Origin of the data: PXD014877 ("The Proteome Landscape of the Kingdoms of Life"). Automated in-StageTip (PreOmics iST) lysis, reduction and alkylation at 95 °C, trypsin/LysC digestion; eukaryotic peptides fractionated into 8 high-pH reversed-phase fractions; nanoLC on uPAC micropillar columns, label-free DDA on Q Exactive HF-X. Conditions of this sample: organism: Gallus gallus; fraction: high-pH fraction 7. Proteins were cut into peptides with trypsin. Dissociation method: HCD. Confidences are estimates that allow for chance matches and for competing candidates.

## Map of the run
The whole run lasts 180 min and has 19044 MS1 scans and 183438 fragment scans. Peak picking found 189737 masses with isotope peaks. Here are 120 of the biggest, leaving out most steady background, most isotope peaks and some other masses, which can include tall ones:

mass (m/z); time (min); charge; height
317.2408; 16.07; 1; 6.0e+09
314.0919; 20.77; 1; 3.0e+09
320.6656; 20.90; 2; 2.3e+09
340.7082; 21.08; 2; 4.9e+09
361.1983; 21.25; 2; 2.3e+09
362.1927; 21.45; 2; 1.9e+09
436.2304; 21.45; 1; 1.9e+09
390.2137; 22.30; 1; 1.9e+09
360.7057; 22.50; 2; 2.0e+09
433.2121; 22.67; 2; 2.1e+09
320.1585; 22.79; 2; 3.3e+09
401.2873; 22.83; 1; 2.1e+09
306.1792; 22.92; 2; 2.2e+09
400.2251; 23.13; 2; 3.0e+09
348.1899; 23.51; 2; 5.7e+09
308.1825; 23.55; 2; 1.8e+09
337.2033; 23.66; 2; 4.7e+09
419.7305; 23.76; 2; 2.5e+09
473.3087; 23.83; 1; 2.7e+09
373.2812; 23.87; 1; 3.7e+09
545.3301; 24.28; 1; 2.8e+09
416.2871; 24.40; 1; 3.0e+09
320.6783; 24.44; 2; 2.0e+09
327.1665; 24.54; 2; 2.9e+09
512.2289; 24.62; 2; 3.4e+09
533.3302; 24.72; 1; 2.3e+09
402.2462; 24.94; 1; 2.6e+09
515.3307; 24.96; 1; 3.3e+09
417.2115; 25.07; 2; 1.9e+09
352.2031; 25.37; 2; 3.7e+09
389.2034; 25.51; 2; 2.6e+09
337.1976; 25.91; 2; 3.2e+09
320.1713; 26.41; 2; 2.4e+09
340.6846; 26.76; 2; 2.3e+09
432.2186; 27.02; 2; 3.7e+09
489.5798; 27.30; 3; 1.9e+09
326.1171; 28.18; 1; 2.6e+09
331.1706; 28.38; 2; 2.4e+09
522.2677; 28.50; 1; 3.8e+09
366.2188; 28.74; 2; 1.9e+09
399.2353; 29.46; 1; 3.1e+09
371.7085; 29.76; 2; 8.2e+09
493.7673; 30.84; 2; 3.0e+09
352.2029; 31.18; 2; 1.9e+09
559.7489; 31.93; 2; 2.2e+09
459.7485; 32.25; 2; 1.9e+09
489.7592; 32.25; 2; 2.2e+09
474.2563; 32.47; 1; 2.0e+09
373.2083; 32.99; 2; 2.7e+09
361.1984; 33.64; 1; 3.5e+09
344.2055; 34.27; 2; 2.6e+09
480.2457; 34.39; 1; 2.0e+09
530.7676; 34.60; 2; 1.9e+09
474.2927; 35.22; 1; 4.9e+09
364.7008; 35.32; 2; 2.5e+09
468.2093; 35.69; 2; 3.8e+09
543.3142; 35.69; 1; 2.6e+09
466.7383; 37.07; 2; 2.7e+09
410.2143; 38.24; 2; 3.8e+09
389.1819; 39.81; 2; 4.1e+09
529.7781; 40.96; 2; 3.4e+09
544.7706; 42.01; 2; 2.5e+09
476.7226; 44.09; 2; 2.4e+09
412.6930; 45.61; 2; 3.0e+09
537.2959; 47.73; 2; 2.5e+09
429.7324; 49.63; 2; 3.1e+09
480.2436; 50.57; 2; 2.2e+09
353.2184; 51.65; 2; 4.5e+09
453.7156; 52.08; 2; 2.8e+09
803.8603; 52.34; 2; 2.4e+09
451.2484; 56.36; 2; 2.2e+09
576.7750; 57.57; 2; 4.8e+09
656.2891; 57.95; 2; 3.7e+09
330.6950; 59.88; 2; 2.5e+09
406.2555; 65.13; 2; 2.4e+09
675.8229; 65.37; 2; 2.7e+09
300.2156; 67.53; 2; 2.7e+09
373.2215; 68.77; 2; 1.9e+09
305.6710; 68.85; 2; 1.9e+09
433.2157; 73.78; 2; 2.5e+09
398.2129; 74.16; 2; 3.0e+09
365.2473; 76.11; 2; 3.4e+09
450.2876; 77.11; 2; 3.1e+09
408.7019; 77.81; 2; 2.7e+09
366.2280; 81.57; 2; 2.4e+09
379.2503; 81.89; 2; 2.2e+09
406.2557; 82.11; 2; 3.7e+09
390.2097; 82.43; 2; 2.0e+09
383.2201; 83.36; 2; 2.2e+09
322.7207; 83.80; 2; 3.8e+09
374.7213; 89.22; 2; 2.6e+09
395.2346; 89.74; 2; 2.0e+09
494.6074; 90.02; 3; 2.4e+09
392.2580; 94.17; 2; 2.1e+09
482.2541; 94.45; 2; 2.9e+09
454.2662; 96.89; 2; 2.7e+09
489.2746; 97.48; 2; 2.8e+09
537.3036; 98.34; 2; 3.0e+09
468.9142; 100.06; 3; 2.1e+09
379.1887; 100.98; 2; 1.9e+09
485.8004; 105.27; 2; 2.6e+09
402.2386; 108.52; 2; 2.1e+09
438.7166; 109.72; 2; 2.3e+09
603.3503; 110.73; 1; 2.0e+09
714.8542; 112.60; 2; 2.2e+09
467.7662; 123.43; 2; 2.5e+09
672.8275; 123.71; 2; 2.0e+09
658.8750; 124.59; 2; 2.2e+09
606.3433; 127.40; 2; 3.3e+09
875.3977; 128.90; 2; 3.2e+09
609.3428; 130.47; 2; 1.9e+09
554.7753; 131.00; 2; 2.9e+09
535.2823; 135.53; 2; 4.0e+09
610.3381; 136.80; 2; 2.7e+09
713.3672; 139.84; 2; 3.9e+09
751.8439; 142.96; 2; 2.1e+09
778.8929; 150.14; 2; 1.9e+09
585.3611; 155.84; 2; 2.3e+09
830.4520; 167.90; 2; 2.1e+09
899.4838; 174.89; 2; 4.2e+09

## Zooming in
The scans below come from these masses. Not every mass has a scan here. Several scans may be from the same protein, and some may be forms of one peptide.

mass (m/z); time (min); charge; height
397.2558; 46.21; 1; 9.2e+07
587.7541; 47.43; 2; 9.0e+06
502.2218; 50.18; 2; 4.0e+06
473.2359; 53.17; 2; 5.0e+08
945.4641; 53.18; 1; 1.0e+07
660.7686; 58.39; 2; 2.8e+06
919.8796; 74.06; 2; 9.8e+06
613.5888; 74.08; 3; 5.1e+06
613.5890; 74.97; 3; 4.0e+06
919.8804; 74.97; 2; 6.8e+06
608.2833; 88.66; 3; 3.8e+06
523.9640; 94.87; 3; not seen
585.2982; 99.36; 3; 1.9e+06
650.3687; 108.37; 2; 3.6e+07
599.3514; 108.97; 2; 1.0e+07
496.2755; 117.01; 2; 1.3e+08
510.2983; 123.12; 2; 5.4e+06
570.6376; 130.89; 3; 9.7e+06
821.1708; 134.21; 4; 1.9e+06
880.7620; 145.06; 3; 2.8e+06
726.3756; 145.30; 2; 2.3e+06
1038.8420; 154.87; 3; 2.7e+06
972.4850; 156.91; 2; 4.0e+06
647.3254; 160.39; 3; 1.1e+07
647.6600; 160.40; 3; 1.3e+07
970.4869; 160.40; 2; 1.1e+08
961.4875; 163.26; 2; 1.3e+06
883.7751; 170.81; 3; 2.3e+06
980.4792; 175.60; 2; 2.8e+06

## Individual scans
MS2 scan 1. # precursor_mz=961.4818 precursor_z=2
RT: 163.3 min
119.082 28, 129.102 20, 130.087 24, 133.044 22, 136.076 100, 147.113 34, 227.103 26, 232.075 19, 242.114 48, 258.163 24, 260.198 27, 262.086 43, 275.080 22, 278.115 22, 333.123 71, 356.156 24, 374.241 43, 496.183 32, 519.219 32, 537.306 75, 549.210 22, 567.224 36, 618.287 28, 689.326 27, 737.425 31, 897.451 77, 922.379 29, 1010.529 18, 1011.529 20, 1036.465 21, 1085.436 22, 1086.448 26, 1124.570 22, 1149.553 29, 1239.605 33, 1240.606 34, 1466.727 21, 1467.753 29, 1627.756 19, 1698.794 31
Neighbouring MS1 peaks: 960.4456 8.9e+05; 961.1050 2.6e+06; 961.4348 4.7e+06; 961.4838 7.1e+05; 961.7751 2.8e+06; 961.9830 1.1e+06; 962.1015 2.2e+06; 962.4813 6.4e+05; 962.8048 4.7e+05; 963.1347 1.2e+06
Peak labels: no assignments
Match: unassigned

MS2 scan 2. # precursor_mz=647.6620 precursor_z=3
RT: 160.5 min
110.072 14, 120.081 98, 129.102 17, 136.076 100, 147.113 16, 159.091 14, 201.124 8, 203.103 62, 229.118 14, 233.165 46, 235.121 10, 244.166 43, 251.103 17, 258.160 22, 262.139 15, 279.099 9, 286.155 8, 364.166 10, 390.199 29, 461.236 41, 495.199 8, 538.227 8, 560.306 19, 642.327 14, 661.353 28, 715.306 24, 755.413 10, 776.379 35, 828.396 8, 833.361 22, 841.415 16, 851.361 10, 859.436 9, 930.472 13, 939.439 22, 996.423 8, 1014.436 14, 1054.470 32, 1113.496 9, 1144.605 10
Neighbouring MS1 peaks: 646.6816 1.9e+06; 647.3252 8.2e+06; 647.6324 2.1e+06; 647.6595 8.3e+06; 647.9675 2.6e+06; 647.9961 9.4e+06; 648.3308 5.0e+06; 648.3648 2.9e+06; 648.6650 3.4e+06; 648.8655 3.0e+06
Peak labels: {"136.076": "immonium Y", "203.103": "internal-TT", "461.236": "y5", "776.379": "y8", "1054.470": "y10", "390.199": "y4", "661.353": "y7", "939.439": "y9", "258.160": "a2", "560.306": "y6", "129.102": "y1-18", "251.103": "internal-DY-28", "147.113": "y1", "262.139": "y2", "159.091": "immonium W", "642.327": "b6-18", "229.118": "internal-LD", "755.413": "b7-18", "279.099": "internal-DY", "201.124": "internal-VT", "286.155": "b2"}
Match: WVTTATLLDYDTVAGADK picked at isotope +1
Conf.: 99%
Competing matches: nothing close
Source protein: Splicing factor 3B subunit 3 (SF3B3, A0A1D6UPS9)

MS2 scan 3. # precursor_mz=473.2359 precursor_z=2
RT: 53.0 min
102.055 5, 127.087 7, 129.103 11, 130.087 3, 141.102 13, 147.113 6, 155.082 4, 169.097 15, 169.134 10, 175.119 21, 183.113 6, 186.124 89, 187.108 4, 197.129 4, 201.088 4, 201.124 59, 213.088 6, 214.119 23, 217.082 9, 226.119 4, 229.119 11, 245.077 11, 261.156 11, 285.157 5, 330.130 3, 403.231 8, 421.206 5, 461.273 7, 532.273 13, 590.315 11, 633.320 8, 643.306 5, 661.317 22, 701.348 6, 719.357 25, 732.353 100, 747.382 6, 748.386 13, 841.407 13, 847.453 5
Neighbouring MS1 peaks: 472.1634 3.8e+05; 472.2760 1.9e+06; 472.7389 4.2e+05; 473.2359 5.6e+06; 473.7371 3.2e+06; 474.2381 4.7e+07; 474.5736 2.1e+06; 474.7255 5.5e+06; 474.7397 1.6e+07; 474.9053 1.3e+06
Peak labels: {"732.353": "y6", "186.124": "a2", "201.124": "internal-LD-28", "214.119": "b2", "661.317": "y5", "175.119": "y1", "532.273": "y4", "229.119": "internal-LD", "403.231": "y3", "102.055": "immonium E", "285.157": "b3", "643.306": "y5-18", "201.088": "internal-AE", "330.130": "internal-AEE"}
Match: NVAEELDR
Conf.: 99%
Competing matches: nothing close
Source protein: Splicing factor 3B subunit 3 (SF3B3, A0A1D6UPS9)

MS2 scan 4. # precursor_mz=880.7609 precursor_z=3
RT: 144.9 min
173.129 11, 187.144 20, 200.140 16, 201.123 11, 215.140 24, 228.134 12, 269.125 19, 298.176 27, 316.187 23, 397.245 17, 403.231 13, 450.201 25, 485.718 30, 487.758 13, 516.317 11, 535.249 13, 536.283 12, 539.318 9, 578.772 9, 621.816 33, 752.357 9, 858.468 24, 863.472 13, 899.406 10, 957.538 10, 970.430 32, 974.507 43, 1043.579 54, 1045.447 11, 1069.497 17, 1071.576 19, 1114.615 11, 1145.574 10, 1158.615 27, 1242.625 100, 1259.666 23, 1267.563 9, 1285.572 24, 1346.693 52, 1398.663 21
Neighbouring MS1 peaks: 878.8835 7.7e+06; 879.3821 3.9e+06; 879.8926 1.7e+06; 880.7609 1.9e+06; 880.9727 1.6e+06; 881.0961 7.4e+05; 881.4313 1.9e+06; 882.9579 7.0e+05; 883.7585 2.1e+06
Peak labels: {"1242.625": "y11", "974.507": "y8", "621.816": "y11^2", "970.430": "b9", "485.718": "b9^2", "450.201": "b8^2", "1285.572": "b12", "1398.663": "b13", "269.125": "internal-PGN", "1069.497": "b10", "535.249": "b10^2", "487.758": "y8^2", "536.283": "b5", "173.129": "internal-TV-28", "201.123": "internal-TV", "899.406": "b8", "1145.574": "y10", "578.772": "b11^2", "752.357": "b7", "1267.563": "b12-18"}
Match: HGLEVSEM(ox)AVSELPGNPNAVW(diox)TVR
Conf.: 35%
Competing matches: nothing close
Source protein: Splicing factor 3B subunit 3 (SF3B3, A0A1D6UPS9), if the peptide is right

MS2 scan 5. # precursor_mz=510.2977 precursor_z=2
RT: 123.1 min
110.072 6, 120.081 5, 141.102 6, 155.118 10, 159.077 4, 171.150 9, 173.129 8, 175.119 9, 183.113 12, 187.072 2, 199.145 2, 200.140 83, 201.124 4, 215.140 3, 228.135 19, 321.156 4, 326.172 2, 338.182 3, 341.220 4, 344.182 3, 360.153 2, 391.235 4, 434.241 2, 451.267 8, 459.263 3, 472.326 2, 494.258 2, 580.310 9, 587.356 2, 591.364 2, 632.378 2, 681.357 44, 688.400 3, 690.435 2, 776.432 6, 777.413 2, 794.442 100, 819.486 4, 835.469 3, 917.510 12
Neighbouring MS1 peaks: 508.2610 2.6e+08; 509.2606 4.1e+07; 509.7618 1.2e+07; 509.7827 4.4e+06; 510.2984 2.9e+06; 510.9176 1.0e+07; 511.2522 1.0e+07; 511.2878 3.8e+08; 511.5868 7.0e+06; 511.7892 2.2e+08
Peak labels: {"183.113": "b2-18", "175.119": "y1", "451.267": "y8-17^2", "173.129": "a2", "120.081": "immonium F", "819.486": "y7", "201.124": "b2", "591.364": "y5", "690.435": "y6"}
Match: TVEVFGVIR
Conf.: 65%
Competing matches: nothing close
Source protein: Splicing factor 3B subunit 3 (SF3B3, A0A1D6UPS9), if the peptide is right

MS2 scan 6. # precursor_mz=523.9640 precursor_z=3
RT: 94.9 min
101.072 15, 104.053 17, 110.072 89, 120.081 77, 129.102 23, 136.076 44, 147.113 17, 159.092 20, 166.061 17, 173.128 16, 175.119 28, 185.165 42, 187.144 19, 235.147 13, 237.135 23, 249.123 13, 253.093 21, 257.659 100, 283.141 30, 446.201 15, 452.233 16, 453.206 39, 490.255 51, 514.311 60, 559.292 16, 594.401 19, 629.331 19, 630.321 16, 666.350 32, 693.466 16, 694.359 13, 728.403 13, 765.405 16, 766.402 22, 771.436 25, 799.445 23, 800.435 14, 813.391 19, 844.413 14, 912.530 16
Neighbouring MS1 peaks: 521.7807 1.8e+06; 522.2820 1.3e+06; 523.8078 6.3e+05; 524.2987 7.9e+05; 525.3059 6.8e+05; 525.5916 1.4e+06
Peak labels: {"257.659": "y4^2", "514.311": "y4", "136.076": "immonium Y", "185.165": "a2", "283.141": "internal-PGQ", "175.119": "y1", "771.436": "b7", "799.445": "y7", "629.331": "y5", "912.530": "y8", "559.292": "internal-PGQYL", "630.321": "internal-PGQYLA", "446.201": "internal-PGQY", "101.072": "immonium Q", "728.403": "y6"}
Match: IVPGQYLAVDPK(cam)GR
Conf.: 40%
Competing matches: nothing close
Source protein: Splicing factor 3B subunit 3 (SF3B3, A0A1D6UPS9), if the peptide is right

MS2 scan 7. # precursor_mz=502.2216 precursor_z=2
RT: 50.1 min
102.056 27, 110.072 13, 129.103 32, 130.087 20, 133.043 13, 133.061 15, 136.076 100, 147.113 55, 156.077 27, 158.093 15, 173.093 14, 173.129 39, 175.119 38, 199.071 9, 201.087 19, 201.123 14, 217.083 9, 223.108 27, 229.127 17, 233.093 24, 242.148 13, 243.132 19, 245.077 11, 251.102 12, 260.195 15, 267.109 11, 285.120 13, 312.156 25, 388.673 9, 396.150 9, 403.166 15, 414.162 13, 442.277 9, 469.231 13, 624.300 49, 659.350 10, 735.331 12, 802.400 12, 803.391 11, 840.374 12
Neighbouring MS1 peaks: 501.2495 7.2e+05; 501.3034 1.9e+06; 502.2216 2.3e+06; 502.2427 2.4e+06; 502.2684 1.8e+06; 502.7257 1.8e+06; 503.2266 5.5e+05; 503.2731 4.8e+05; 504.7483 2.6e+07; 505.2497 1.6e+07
Peak labels: {"136.076": "immonium Y", "624.300": "y5", "102.056": "immonium E", "223.108": "a2", "156.077": "y1", "233.093": "b2-18", "414.162": "y3", "110.072": "immonium H", "469.231": "internal-EPLE", "285.120": "y2", "735.331": "y6-18", "840.374": "y7", "251.102": "b2", "267.109": "y2-18", "396.150": "y3-18"}
Match: YSEPLEEH
Conf.: 99%
Competing matches: nothing close
Source protein: Splicing factor 3B subunit 3 (SF3B3, A0A1D6UPS9)

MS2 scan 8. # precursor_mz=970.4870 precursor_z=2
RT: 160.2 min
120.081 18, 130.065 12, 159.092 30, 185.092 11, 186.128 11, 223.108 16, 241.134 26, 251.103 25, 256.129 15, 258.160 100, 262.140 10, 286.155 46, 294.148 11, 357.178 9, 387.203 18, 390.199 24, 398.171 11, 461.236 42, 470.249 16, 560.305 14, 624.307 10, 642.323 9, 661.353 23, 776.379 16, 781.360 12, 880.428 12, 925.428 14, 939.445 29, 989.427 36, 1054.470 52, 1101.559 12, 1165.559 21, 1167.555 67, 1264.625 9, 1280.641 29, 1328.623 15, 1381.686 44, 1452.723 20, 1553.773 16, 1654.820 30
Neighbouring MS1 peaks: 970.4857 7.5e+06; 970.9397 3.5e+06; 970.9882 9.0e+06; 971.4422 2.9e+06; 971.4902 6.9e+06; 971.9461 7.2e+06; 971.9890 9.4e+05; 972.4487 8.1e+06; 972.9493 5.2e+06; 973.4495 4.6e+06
Peak labels: {"258.160": "a2", "1167.555": "y11", "1054.470": "y10", "286.155": "b2", "1381.686": "y13", "461.236": "y5", "1654.820": "y16", "159.092": "immonium W", "1280.641": "y12", "939.445": "y9", "390.199": "y4", "661.353": "y7", "1452.723": "y14", "387.203": "b3", "776.379": "y8", "1553.773": "y15", "560.305": "y6", "262.140": "y2", "642.323": "b6-18"}
Match: WVTTATLLDYDTVAGADK
Conf.: 99%
Competing matches: nothing close
Source protein: Splicing factor 3B subunit 3 (SF3B3, A0A1D6UPS9)
Looks chimeric with: SYFSQYGEVVDC(cam)VIM(ox)K, charge 2, m/z 970.94; its peaks: b2 251.103, y2 294.148, b3 398.171, y6 781.360, y7 880.428, y10 1165.559, y11 1328.623

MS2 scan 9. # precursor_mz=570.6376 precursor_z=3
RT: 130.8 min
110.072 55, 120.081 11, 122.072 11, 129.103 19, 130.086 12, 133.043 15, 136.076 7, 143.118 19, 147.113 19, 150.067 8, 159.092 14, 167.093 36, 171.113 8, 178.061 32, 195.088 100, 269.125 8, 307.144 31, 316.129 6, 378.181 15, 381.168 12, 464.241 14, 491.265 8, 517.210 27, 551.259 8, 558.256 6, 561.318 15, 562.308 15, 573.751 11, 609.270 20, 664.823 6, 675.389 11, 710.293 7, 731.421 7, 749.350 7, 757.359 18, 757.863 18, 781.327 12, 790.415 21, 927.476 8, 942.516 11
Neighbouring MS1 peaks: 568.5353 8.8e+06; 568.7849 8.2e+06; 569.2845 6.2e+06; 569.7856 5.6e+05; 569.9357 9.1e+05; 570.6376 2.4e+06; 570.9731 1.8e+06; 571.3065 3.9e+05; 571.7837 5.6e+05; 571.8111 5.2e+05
Peak labels: {"143.118": "a2", "561.318": "y4", "159.092": "immonium W", "942.516": "y8", "171.113": "b2", "731.421": "y6"}
Match: AVSELPGNPNAVWTVR
Conf.: 70%
Competing matches: nothing close
Source protein: Splicing factor 3B subunit 3 (SF3B3, A0A1D6UPS9), if the peptide is right

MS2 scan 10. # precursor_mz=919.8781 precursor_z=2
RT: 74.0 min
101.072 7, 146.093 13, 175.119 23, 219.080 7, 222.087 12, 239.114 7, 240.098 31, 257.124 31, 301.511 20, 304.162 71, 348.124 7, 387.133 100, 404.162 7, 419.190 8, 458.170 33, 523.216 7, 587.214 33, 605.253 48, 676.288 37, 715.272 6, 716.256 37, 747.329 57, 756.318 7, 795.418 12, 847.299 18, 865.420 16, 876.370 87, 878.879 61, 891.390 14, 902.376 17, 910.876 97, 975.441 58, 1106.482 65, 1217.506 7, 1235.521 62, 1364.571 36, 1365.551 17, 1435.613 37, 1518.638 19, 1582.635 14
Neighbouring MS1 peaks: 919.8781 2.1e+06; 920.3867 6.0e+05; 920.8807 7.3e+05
Peak labels: {"387.133": "b3-17", "910.876": "parent-18^2", "876.370": "y8", "304.162": "y2", "1106.482": "y10", "1235.521": "y11", "975.441": "y9", "747.329": "y7", "605.253": "y5", "716.256": "b6-17", "1435.613": "y13", "676.288": "y6", "1364.571": "y12", "587.214": "b5-17", "458.170": "b4-17", "240.098": "b2-17", "257.124": "b2", "175.119": "y1", "1518.638": "y14-64", "847.299": "b7-17", "1582.635": "y14", "419.190": "y3", "1217.506": "y11-18", "219.080": "internal-M(ox)A", "348.124": "internal-M(ox)AE", "101.072": "a1", "239.114": "b2-18", "404.162": "b3", "715.272": "b6-18"}
Match: QQM(ox)AEEMVEAAGEDER
Conf.: 99%
Competing matches: nothing close
Source protein: Splicing factor 3B subunit 3 (SF3B3, A0A1D6UPS9)

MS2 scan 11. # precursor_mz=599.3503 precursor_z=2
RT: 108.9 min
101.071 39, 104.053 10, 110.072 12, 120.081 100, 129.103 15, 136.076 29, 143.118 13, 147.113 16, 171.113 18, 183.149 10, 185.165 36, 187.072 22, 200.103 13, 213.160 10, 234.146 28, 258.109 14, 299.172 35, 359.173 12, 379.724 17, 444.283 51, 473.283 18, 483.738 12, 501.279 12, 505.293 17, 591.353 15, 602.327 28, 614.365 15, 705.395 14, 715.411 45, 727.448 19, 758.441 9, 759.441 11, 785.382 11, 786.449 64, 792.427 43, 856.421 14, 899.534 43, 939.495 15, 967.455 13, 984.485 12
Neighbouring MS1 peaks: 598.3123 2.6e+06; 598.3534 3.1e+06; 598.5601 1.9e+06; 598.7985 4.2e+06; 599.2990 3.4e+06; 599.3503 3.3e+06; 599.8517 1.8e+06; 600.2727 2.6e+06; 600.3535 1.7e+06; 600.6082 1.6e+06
Peak labels: {"786.449": "y7", "715.411": "y6", "899.534": "y8", "101.071": "immonium Q", "299.172": "b3", "602.327": "y5", "473.283": "y4", "171.113": "b2", "505.293": "y9-18^2", "143.118": "a2"}
Match: VAQLALELQGR
Conf.: 99%
Competing matches: nothing close
Source protein: Coiled-coil-helix-coiled-coil-helix domain containing 6 (CHCHD6, A0A8V1AFP9)
Looks chimeric with: EGAFSNFPISK, charge 2, m/z 598.80; its peaks: y1 147.113, b2 187.072, y2 234.146, b3 258.109, y4 444.283, y5 591.353, y6 705.395, y7 792.427, y8 939.495

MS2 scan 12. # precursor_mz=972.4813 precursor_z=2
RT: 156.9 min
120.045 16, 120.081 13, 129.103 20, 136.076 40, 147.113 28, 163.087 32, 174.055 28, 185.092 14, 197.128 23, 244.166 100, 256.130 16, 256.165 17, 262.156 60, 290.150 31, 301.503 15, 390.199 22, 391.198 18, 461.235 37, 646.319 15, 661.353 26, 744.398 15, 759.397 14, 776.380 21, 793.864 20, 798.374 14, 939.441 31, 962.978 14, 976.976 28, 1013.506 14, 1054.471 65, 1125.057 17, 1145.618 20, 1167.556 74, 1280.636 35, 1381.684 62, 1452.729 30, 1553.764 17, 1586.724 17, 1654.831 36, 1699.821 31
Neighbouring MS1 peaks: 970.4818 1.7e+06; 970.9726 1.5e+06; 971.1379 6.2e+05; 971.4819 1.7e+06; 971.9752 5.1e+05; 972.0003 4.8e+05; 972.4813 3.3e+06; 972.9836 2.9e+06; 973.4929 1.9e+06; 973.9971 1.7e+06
Relative to scan 8, this peptide measures about 3.99 Da heavier. Shared peaks include that scan's y9, y10, y11, y12, y13, y14, y15 and y16. Moved by the same mass: scan 8's b2 to 290.150, b3 to 391.198.
Peak labels: {"1167.556": "y11", "1054.471": "y10", "1381.684": "y13", "262.156": "a2", "136.076": "immonium Y", "461.235": "y5", "1654.831": "y16", "1280.636": "y12", "163.087": "a1", "290.150": "b2", "939.441": "y9", "1452.729": "y14", "147.113": "y1", "661.353": "y7", "390.199": "y4", "776.380": "y8", "129.103": "y1-18", "391.198": "b3", "1553.764": "y15", "646.319": "b6-18"}
Match: W(kyn)VTTATLLDYDTVAGADK
Conf.: 90%
Competing matches: nothing close
Source protein: Splicing factor 3B subunit 3 (SF3B3, A0A1D6UPS9)

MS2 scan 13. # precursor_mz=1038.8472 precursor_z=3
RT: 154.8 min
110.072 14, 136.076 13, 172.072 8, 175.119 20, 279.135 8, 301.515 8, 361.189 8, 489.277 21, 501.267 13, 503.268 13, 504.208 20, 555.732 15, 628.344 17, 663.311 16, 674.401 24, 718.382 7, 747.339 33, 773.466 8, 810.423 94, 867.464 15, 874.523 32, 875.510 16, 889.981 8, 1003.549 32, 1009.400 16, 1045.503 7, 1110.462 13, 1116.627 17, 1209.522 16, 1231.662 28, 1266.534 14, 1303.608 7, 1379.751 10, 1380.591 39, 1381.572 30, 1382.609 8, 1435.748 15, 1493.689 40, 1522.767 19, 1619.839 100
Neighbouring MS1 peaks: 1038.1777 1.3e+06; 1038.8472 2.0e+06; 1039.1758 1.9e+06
Peak labels: no assignments
Match: not identified

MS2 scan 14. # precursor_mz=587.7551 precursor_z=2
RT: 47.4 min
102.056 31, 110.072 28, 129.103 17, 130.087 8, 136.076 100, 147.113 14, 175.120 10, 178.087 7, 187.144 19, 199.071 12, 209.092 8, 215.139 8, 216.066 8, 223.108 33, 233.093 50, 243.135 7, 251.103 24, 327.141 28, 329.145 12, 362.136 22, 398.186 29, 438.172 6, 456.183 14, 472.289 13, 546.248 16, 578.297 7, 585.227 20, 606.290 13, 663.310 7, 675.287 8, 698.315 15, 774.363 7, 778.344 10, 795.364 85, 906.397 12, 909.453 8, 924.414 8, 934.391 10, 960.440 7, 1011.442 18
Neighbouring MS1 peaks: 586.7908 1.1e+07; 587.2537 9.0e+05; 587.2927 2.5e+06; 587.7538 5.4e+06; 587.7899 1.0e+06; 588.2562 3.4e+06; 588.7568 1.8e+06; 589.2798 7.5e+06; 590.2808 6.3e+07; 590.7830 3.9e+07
Relative to scan 7, this peptide measures about 171.07 Da heavier. Shared peaks include that scan's b2. Moved by the same mass: scan 7's y1 to 327.141 (y3 here), y2 to 456.183 (y4 here), y3 to 585.227 (y5 here), y5 to 795.364 (y7 here), y7 to 1011.442 (y9 here).
Peak labels: {"136.076": "immonium Y", "795.364": "y7", "233.093": "b2-18", "223.108": "a2", "102.056": "immonium E", "398.186": "y7^2", "327.141": "y3", "110.072": "immonium H", "251.103": "b2", "362.136": "b3-18", "585.227": "y5", "1011.442": "y9", "698.315": "y6", "456.183": "y4", "606.290": "internal-PLEEH", "906.397": "y8-18", "778.344": "y7-17", "924.414": "y8", "215.139": "internal-LE-28", "243.135": "internal-LE", "663.310": "internal-PLEEHG", "438.172": "y4-18"}
Match: YSEPLEEHGN
Conf.: 99%
Competing matches: nothing close
Source protein: Splicing factor 3B subunit 3 (SF3B3, A0A1D6UPS9)

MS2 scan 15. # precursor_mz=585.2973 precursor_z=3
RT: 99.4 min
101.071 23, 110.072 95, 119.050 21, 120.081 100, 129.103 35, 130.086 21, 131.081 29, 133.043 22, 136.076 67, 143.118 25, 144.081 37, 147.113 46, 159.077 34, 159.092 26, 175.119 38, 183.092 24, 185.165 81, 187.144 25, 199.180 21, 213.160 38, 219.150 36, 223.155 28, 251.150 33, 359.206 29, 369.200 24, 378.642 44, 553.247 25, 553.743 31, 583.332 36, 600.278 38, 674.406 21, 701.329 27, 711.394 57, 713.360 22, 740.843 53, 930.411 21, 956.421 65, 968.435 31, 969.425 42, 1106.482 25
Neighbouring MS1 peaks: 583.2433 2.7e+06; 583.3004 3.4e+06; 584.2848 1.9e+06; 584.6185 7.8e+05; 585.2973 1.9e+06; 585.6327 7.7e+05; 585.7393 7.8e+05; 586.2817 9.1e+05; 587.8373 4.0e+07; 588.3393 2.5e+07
Peak labels: {"110.072": "immonium H", "136.076": "immonium Y", "711.394": "y6", "600.278": "b5", "175.119": "y1", "583.332": "y5", "251.150": "b2", "223.155": "a2", "369.200": "y3", "101.071": "immonium Q", "133.043": "immonium C(cam)", "713.360": "b6", "930.411": "b8"}
Match: HIAN(deam)YIC(cam)GIQTIGHR
Conf.: 95%
Competing matches: nothing close
Source protein: Splicing factor 3B subunit 3 (SF3B3, A0A1D6UPS9)

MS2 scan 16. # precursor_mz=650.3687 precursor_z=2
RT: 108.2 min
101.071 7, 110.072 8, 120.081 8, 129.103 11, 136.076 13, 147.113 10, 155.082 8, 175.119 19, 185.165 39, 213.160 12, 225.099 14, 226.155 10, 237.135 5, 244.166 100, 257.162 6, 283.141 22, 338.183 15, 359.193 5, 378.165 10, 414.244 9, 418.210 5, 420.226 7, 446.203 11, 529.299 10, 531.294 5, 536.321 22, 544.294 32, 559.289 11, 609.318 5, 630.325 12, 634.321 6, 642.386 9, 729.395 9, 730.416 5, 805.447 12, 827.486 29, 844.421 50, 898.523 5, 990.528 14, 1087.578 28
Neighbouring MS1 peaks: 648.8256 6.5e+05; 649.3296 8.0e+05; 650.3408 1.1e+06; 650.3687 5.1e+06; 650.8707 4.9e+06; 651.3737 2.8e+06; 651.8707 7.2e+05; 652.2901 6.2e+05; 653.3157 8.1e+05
Peak labels: {"244.166": "y2", "185.165": "a2", "544.294": "y10^2", "1087.578": "y10", "283.141": "internal-PGQ", "990.528": "y9", "136.076": "immonium Y", "805.447": "y7", "213.160": "b2", "630.325": "internal-PGQYLA", "559.289": "internal-PGQYL", "129.103": "y1-18", "446.203": "internal-PGQY", "529.299": "y5", "226.155": "y2-18", "147.113": "y1", "642.386": "y6", "155.082": "internal-PG", "101.071": "immonium Q", "359.193": "y3"}
Match: IVPGQYLAVDPK
Conf.: 99%
Competing matches: nothing close
Source protein: Splicing factor 3B subunit 3 (SF3B3, A0A1D6UPS9)

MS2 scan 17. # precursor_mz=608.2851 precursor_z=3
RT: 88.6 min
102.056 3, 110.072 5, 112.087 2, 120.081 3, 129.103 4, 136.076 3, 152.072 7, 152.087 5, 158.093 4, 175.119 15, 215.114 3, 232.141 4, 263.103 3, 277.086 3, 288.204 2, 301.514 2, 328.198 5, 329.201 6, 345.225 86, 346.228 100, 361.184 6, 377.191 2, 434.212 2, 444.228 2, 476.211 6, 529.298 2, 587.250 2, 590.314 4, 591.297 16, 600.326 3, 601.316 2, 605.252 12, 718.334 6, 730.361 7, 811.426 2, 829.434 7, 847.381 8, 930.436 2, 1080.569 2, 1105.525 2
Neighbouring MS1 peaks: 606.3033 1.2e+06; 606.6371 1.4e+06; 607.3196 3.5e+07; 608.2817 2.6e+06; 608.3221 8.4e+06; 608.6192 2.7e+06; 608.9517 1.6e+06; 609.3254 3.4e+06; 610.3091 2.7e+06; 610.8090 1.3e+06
Peak labels: {"175.119": "y1", "605.252": "y5", "847.381": "y7", "829.434": "b7", "730.361": "b6", "718.334": "y6", "361.184": "y3", "476.211": "y4", "232.141": "y2", "158.093": "y1-17", "215.114": "y2-17", "102.056": "immonium E", "1105.525": "b9", "112.087": "immonium R-17", "601.316": "b5", "587.250": "y5-18", "811.426": "b7-18"}
Match: KTEELEVM(ox)ELEDEGR
Conf.: 99%
Competing matches: nothing close
Source protein: Microfibrillar-associated protein 1 (MFAP1, P55080)

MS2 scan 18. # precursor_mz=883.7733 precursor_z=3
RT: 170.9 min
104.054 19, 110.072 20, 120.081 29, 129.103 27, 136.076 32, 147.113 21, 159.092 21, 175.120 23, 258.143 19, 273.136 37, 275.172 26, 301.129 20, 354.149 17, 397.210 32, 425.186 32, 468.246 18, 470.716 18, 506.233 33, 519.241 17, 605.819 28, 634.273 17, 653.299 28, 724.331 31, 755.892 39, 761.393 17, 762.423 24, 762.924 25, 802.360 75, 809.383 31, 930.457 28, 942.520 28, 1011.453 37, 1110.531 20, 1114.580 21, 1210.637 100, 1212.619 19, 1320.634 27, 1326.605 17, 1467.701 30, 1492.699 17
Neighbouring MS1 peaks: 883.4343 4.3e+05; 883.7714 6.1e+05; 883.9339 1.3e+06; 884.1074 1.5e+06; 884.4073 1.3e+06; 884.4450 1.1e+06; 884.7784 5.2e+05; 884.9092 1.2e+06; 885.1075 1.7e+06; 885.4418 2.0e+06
Peak labels: {"1210.637": "y11", "1011.453": "b9", "506.233": "b9^2", "397.210": "internal-ELPG", "809.383": "b7", "605.819": "y11^2", "942.520": "y8", "175.120": "y1", "159.092": "immonium W", "110.072": "immonium H", "1110.531": "b10", "104.054": "immonium M", "470.716": "b8^2", "1326.605": "b12", "761.393": "y14-18^2"}
Match: H(cam)GLEVSEMAVSELPGNPNAVWTVR
Conf.: 25%
Competing matches: HGLEVSE(cam)MAVSELPGNPNAVWTVR (confidence 5%); HGLE(cam)VSEMAVSELPGNPNAVWTVR (confidence 5%)
Source protein: Splicing factor 3B subunit 3 (SF3B3, A0A1D6UPS9), if the peptide is right

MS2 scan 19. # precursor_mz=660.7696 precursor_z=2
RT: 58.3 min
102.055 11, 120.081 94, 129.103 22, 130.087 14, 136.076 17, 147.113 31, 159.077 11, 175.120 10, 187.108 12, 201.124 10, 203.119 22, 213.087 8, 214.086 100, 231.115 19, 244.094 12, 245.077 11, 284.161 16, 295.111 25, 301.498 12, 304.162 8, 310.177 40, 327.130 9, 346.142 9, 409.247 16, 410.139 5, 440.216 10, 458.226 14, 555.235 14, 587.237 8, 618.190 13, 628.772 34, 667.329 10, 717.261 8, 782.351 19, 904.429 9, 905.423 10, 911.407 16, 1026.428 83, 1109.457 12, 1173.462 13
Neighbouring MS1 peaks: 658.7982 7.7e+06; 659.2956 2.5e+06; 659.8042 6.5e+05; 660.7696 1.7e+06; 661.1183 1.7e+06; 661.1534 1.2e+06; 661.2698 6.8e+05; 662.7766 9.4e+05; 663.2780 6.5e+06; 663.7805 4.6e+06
Peak labels: {"120.081": "immonium F", "1026.428": "y8", "310.177": "y2", "628.772": "parent-64^2", "147.113": "y1", "295.111": "b2", "129.103": "y1-18", "782.351": "y6", "231.115": "b2-64", "136.076": "immonium Y", "409.247": "y3", "911.407": "y7", "555.235": "y9-64^2", "130.087": "y1-17", "1173.462": "y9", "102.055": "immonium E", "245.077": "internal-DE", "667.329": "y5", "346.142": "b3-64", "587.237": "y9^2", "410.139": "b3"}
Match: FM(ox)DEDEEVYK
Conf.: 99%
Competing matches: nothing close
Source protein: Microfibrillar-associated protein 1 (MFAP1, P55080) (or a close relative)

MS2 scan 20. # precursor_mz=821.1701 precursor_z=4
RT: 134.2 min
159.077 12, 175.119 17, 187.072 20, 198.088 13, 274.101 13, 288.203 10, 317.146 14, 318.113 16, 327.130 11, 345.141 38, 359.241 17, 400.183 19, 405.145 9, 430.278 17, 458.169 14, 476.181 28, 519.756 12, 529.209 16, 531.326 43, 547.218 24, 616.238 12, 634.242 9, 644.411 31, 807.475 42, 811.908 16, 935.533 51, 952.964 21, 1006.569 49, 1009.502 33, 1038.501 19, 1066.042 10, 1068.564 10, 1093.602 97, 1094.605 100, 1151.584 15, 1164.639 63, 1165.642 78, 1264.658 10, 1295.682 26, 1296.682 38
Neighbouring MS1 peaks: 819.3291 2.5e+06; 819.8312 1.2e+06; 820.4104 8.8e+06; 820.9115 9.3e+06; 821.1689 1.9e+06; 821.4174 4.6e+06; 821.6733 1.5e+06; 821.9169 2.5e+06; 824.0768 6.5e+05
Peak labels: {"1009.502": "y17^2", "952.964": "y16^2", "1038.501": "b9", "175.119": "y1", "1151.584": "b10", "519.756": "b9^2", "1264.658": "b11", "1066.042": "y18^2"}
Match: FVIHPESNNLIIIETDHNAYTEATK(cam)AQR
Conf.: 20%
Competing matches: FVIHPESNNLIIIETDH(cam)NAYTEATKAQR (confidence 10%)
Source protein: Splicing factor 3B subunit 3 (SF3B3, A0A1D6UPS9), if the peptide is right

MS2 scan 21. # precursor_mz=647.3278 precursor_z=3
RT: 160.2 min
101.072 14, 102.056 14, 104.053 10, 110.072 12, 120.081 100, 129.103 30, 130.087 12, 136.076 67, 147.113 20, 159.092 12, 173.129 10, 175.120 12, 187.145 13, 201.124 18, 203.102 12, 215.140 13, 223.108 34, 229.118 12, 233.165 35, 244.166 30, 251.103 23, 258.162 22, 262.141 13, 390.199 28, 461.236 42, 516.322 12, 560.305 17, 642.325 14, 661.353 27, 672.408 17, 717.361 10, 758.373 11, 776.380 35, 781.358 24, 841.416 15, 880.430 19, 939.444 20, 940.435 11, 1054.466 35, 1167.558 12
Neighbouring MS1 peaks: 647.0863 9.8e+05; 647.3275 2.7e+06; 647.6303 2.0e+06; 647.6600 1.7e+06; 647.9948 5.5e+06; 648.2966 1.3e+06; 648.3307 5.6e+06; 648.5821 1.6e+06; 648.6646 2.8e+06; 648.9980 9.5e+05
The same neutral mass as scan 8, at another charge and at about the same time. Recurring here: scan 8's y4, y5, y6, y7, y8, y9, y10 and y11.
Peak labels: {"136.076": "immonium Y", "461.236": "y5", "776.380": "y8", "1054.466": "y10", "129.103": "y1-18", "390.199": "y4", "661.353": "y7", "258.162": "a2", "939.444": "y9", "147.113": "y1", "201.124": "internal-VT", "560.305": "y6", "642.325": "b6-18", "187.145": "internal-TL-28", "262.141": "y2", "215.140": "internal-TL", "229.118": "internal-LD", "203.102": "internal-TT", "1167.558": "y11", "130.087": "y1-17", "159.092": "immonium W", "758.373": "y8-18", "173.129": "internal-VT-28"}
Match: WVTTATLLDYDTVAGADK
Conf.: 99%
Competing matches: nothing close
Source protein: Splicing factor 3B subunit 3 (SF3B3, A0A1D6UPS9)

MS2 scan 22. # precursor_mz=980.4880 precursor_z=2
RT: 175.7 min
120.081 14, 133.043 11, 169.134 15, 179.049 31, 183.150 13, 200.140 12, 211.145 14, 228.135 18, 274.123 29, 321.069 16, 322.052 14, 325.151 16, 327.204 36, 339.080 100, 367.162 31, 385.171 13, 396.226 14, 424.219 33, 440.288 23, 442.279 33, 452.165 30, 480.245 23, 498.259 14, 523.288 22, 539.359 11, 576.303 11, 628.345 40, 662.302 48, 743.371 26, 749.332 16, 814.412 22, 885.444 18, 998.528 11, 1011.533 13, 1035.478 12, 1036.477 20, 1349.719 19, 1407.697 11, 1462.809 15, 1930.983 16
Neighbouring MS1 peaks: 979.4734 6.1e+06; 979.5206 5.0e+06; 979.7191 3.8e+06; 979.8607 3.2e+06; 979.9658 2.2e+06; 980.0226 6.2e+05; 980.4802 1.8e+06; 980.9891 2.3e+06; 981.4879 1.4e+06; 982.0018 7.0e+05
Peak labels: {"339.080": "y2", "662.302": "y5", "327.204": "b3", "179.049": "y1", "452.165": "y3", "440.288": "b4", "228.135": "b2", "321.069": "y2-18", "749.332": "y6", "1011.533": "b9", "200.140": "a2", "133.043": "immonium C(cam)", "539.359": "b5"}
Match: NLVLVDELDSLSPILC(cam)C(cam)
Conf.: 99%
Competing matches: nothing close
Source protein: Splicing factor 3B subunit 3 (SF3B3, A0A1D6UPS9)

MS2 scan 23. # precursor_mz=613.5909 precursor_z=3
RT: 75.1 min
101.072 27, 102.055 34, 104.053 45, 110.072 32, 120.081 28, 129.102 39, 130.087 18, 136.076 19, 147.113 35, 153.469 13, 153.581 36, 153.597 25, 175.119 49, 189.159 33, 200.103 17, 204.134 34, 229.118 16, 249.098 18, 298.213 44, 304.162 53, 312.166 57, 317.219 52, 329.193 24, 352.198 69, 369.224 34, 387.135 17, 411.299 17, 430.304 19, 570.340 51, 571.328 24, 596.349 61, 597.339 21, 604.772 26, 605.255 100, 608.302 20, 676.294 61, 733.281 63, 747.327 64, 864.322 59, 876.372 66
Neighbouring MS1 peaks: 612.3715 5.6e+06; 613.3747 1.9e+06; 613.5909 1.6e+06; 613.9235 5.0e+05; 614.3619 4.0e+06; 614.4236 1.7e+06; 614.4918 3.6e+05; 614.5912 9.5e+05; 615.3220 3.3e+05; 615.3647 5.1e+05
The same neutral mass as scan 10, at another charge. Recurring here: that scan's y1, y2, y5, y6, y7 and y8.
Peak labels: {"605.255": "y5", "876.372": "y8", "747.327": "y7", "733.281": "b6", "676.294": "y6", "864.322": "b7", "304.162": "y2", "175.119": "y1", "104.053": "immonium M", "102.055": "immonium E", "101.072": "a1", "200.103": "internal-AAG", "387.135": "b3-17"}
Match: QQM(ox)AEEMVEAAGEDER
Conf.: 98%
Competing matches: nothing close
Source protein: Splicing factor 3B subunit 3 (SF3B3, A0A1D6UPS9)

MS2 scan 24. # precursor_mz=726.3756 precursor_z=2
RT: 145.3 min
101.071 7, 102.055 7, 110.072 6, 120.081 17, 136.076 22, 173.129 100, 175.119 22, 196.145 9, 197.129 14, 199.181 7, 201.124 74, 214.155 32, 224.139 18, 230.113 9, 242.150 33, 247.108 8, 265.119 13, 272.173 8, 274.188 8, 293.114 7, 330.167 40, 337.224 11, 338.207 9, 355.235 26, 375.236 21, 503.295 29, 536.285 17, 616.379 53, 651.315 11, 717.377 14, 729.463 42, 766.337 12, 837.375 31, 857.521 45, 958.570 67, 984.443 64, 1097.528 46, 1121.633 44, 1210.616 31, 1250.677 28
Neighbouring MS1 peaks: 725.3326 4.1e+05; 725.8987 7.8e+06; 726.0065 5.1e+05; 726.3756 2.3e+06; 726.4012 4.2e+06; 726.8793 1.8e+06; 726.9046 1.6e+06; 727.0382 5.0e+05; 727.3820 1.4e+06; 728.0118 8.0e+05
Peak labels: {"984.443": "y8", "1097.528": "y9", "242.150": "b2", "214.155": "a2", "837.375": "y7", "1210.616": "y10", "355.235": "b3", "136.076": "immonium Y", "175.119": "y1", "224.139": "b2-18", "120.081": "immonium F", "536.285": "y4", "717.377": "parent-18^2", "265.119": "internal-TY", "766.337": "y6", "651.315": "y5", "337.224": "b3-18", "338.207": "b3-17", "272.173": "y2", "247.108": "internal-TY-18", "101.071": "a1"}
Match: QLIIFADDTYPR
Conf.: 90%
Competing matches: nothing close
Source protein: Splicing factor 3B subunit 3 (SF3B3, A0A1D6UPS9)

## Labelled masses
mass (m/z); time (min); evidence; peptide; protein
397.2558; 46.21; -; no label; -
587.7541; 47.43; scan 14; YSEPLEEHGN; SF3B3
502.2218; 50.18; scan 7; YSEPLEEH; SF3B3
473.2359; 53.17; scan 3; NVAEELDR; SF3B3
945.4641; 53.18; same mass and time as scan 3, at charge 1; NVAEELDR; SF3B3
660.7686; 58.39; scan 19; FM(ox)DEDEEVYK; MFAP1 (or a close relative)
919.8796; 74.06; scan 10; QQM(ox)AEEMVEAAGEDER; SF3B3
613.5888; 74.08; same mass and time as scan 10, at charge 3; QQM(ox)AEEMVEAAGEDER; SF3B3
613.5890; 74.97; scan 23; QQM(ox)AEEMVEAAGEDER; SF3B3
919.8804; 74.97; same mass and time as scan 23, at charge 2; QQM(ox)AEEMVEAAGEDER; SF3B3
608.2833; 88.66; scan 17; KTEELEVM(ox)ELEDEGR; MFAP1
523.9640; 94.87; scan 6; IVPGQYLAVDPK(cam)GR (only a guess); SF3B3, if the peptide is right
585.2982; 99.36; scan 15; HIAN(deam)YIC(cam)GIQTIGHR; SF3B3
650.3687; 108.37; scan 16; IVPGQYLAVDPK; SF3B3
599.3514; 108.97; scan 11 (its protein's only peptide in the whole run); VAQLALELQGR; CHCHD6 (rests on one peptide)
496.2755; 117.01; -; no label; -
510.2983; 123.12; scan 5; TVEVFGVIR (uncertain); SF3B3, if the peptide is right
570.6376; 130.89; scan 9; AVSELPGNPNAVWTVR (uncertain); SF3B3, if the peptide is right
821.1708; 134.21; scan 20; FVIHPESNNLIIIETDHNAYTEATK(cam)AQR (only a guess); SF3B3, if the peptide is right
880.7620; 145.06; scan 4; HGLEVSEM(ox)AVSELPGNPNAVW(diox)TVR (only a guess); SF3B3, if the peptide is right
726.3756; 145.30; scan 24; QLIIFADDTYPR; SF3B3
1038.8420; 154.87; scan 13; no label; -
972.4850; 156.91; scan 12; W(kyn)VTTATLLDYDTVAGADK; SF3B3
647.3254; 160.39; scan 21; WVTTATLLDYDTVAGADK; SF3B3
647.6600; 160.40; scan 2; WVTTATLLDYDTVAGADK picked at isotope +1; SF3B3
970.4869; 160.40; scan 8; WVTTATLLDYDTVAGADK; SF3B3
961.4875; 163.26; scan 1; no label; -
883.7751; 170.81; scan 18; H(cam)GLEVSEMAVSELPGNPNAVWTVR (only a guess); SF3B3, if the peptide is right
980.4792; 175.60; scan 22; NLVLVDELDSLSPILC(cam)C(cam); SF3B3

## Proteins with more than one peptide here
- Scans 2, 3, 7, 8, 10, 12, 14, 15, 16, 21, 22, 23 and 24: 9 peptides of Splicing factor 3B subunit 3 (SF3B3, A0A1D6UPS9). These scans cover residues 115-126, 224-233, 394-410, 817-832, 985-999, 1020-1049 and 1192-1199 of its 1217 residues. Scans 4, 5, 6, 9, 18 and 20 may belong here too.
- Scans 17 and 19: 2 peptides of Microfibrillar-associated protein 1 (MFAP1, P55080). These scans cover residues 163-177 and 351-360 of its 442 residues. 1 of the peptides could also come from a close relative.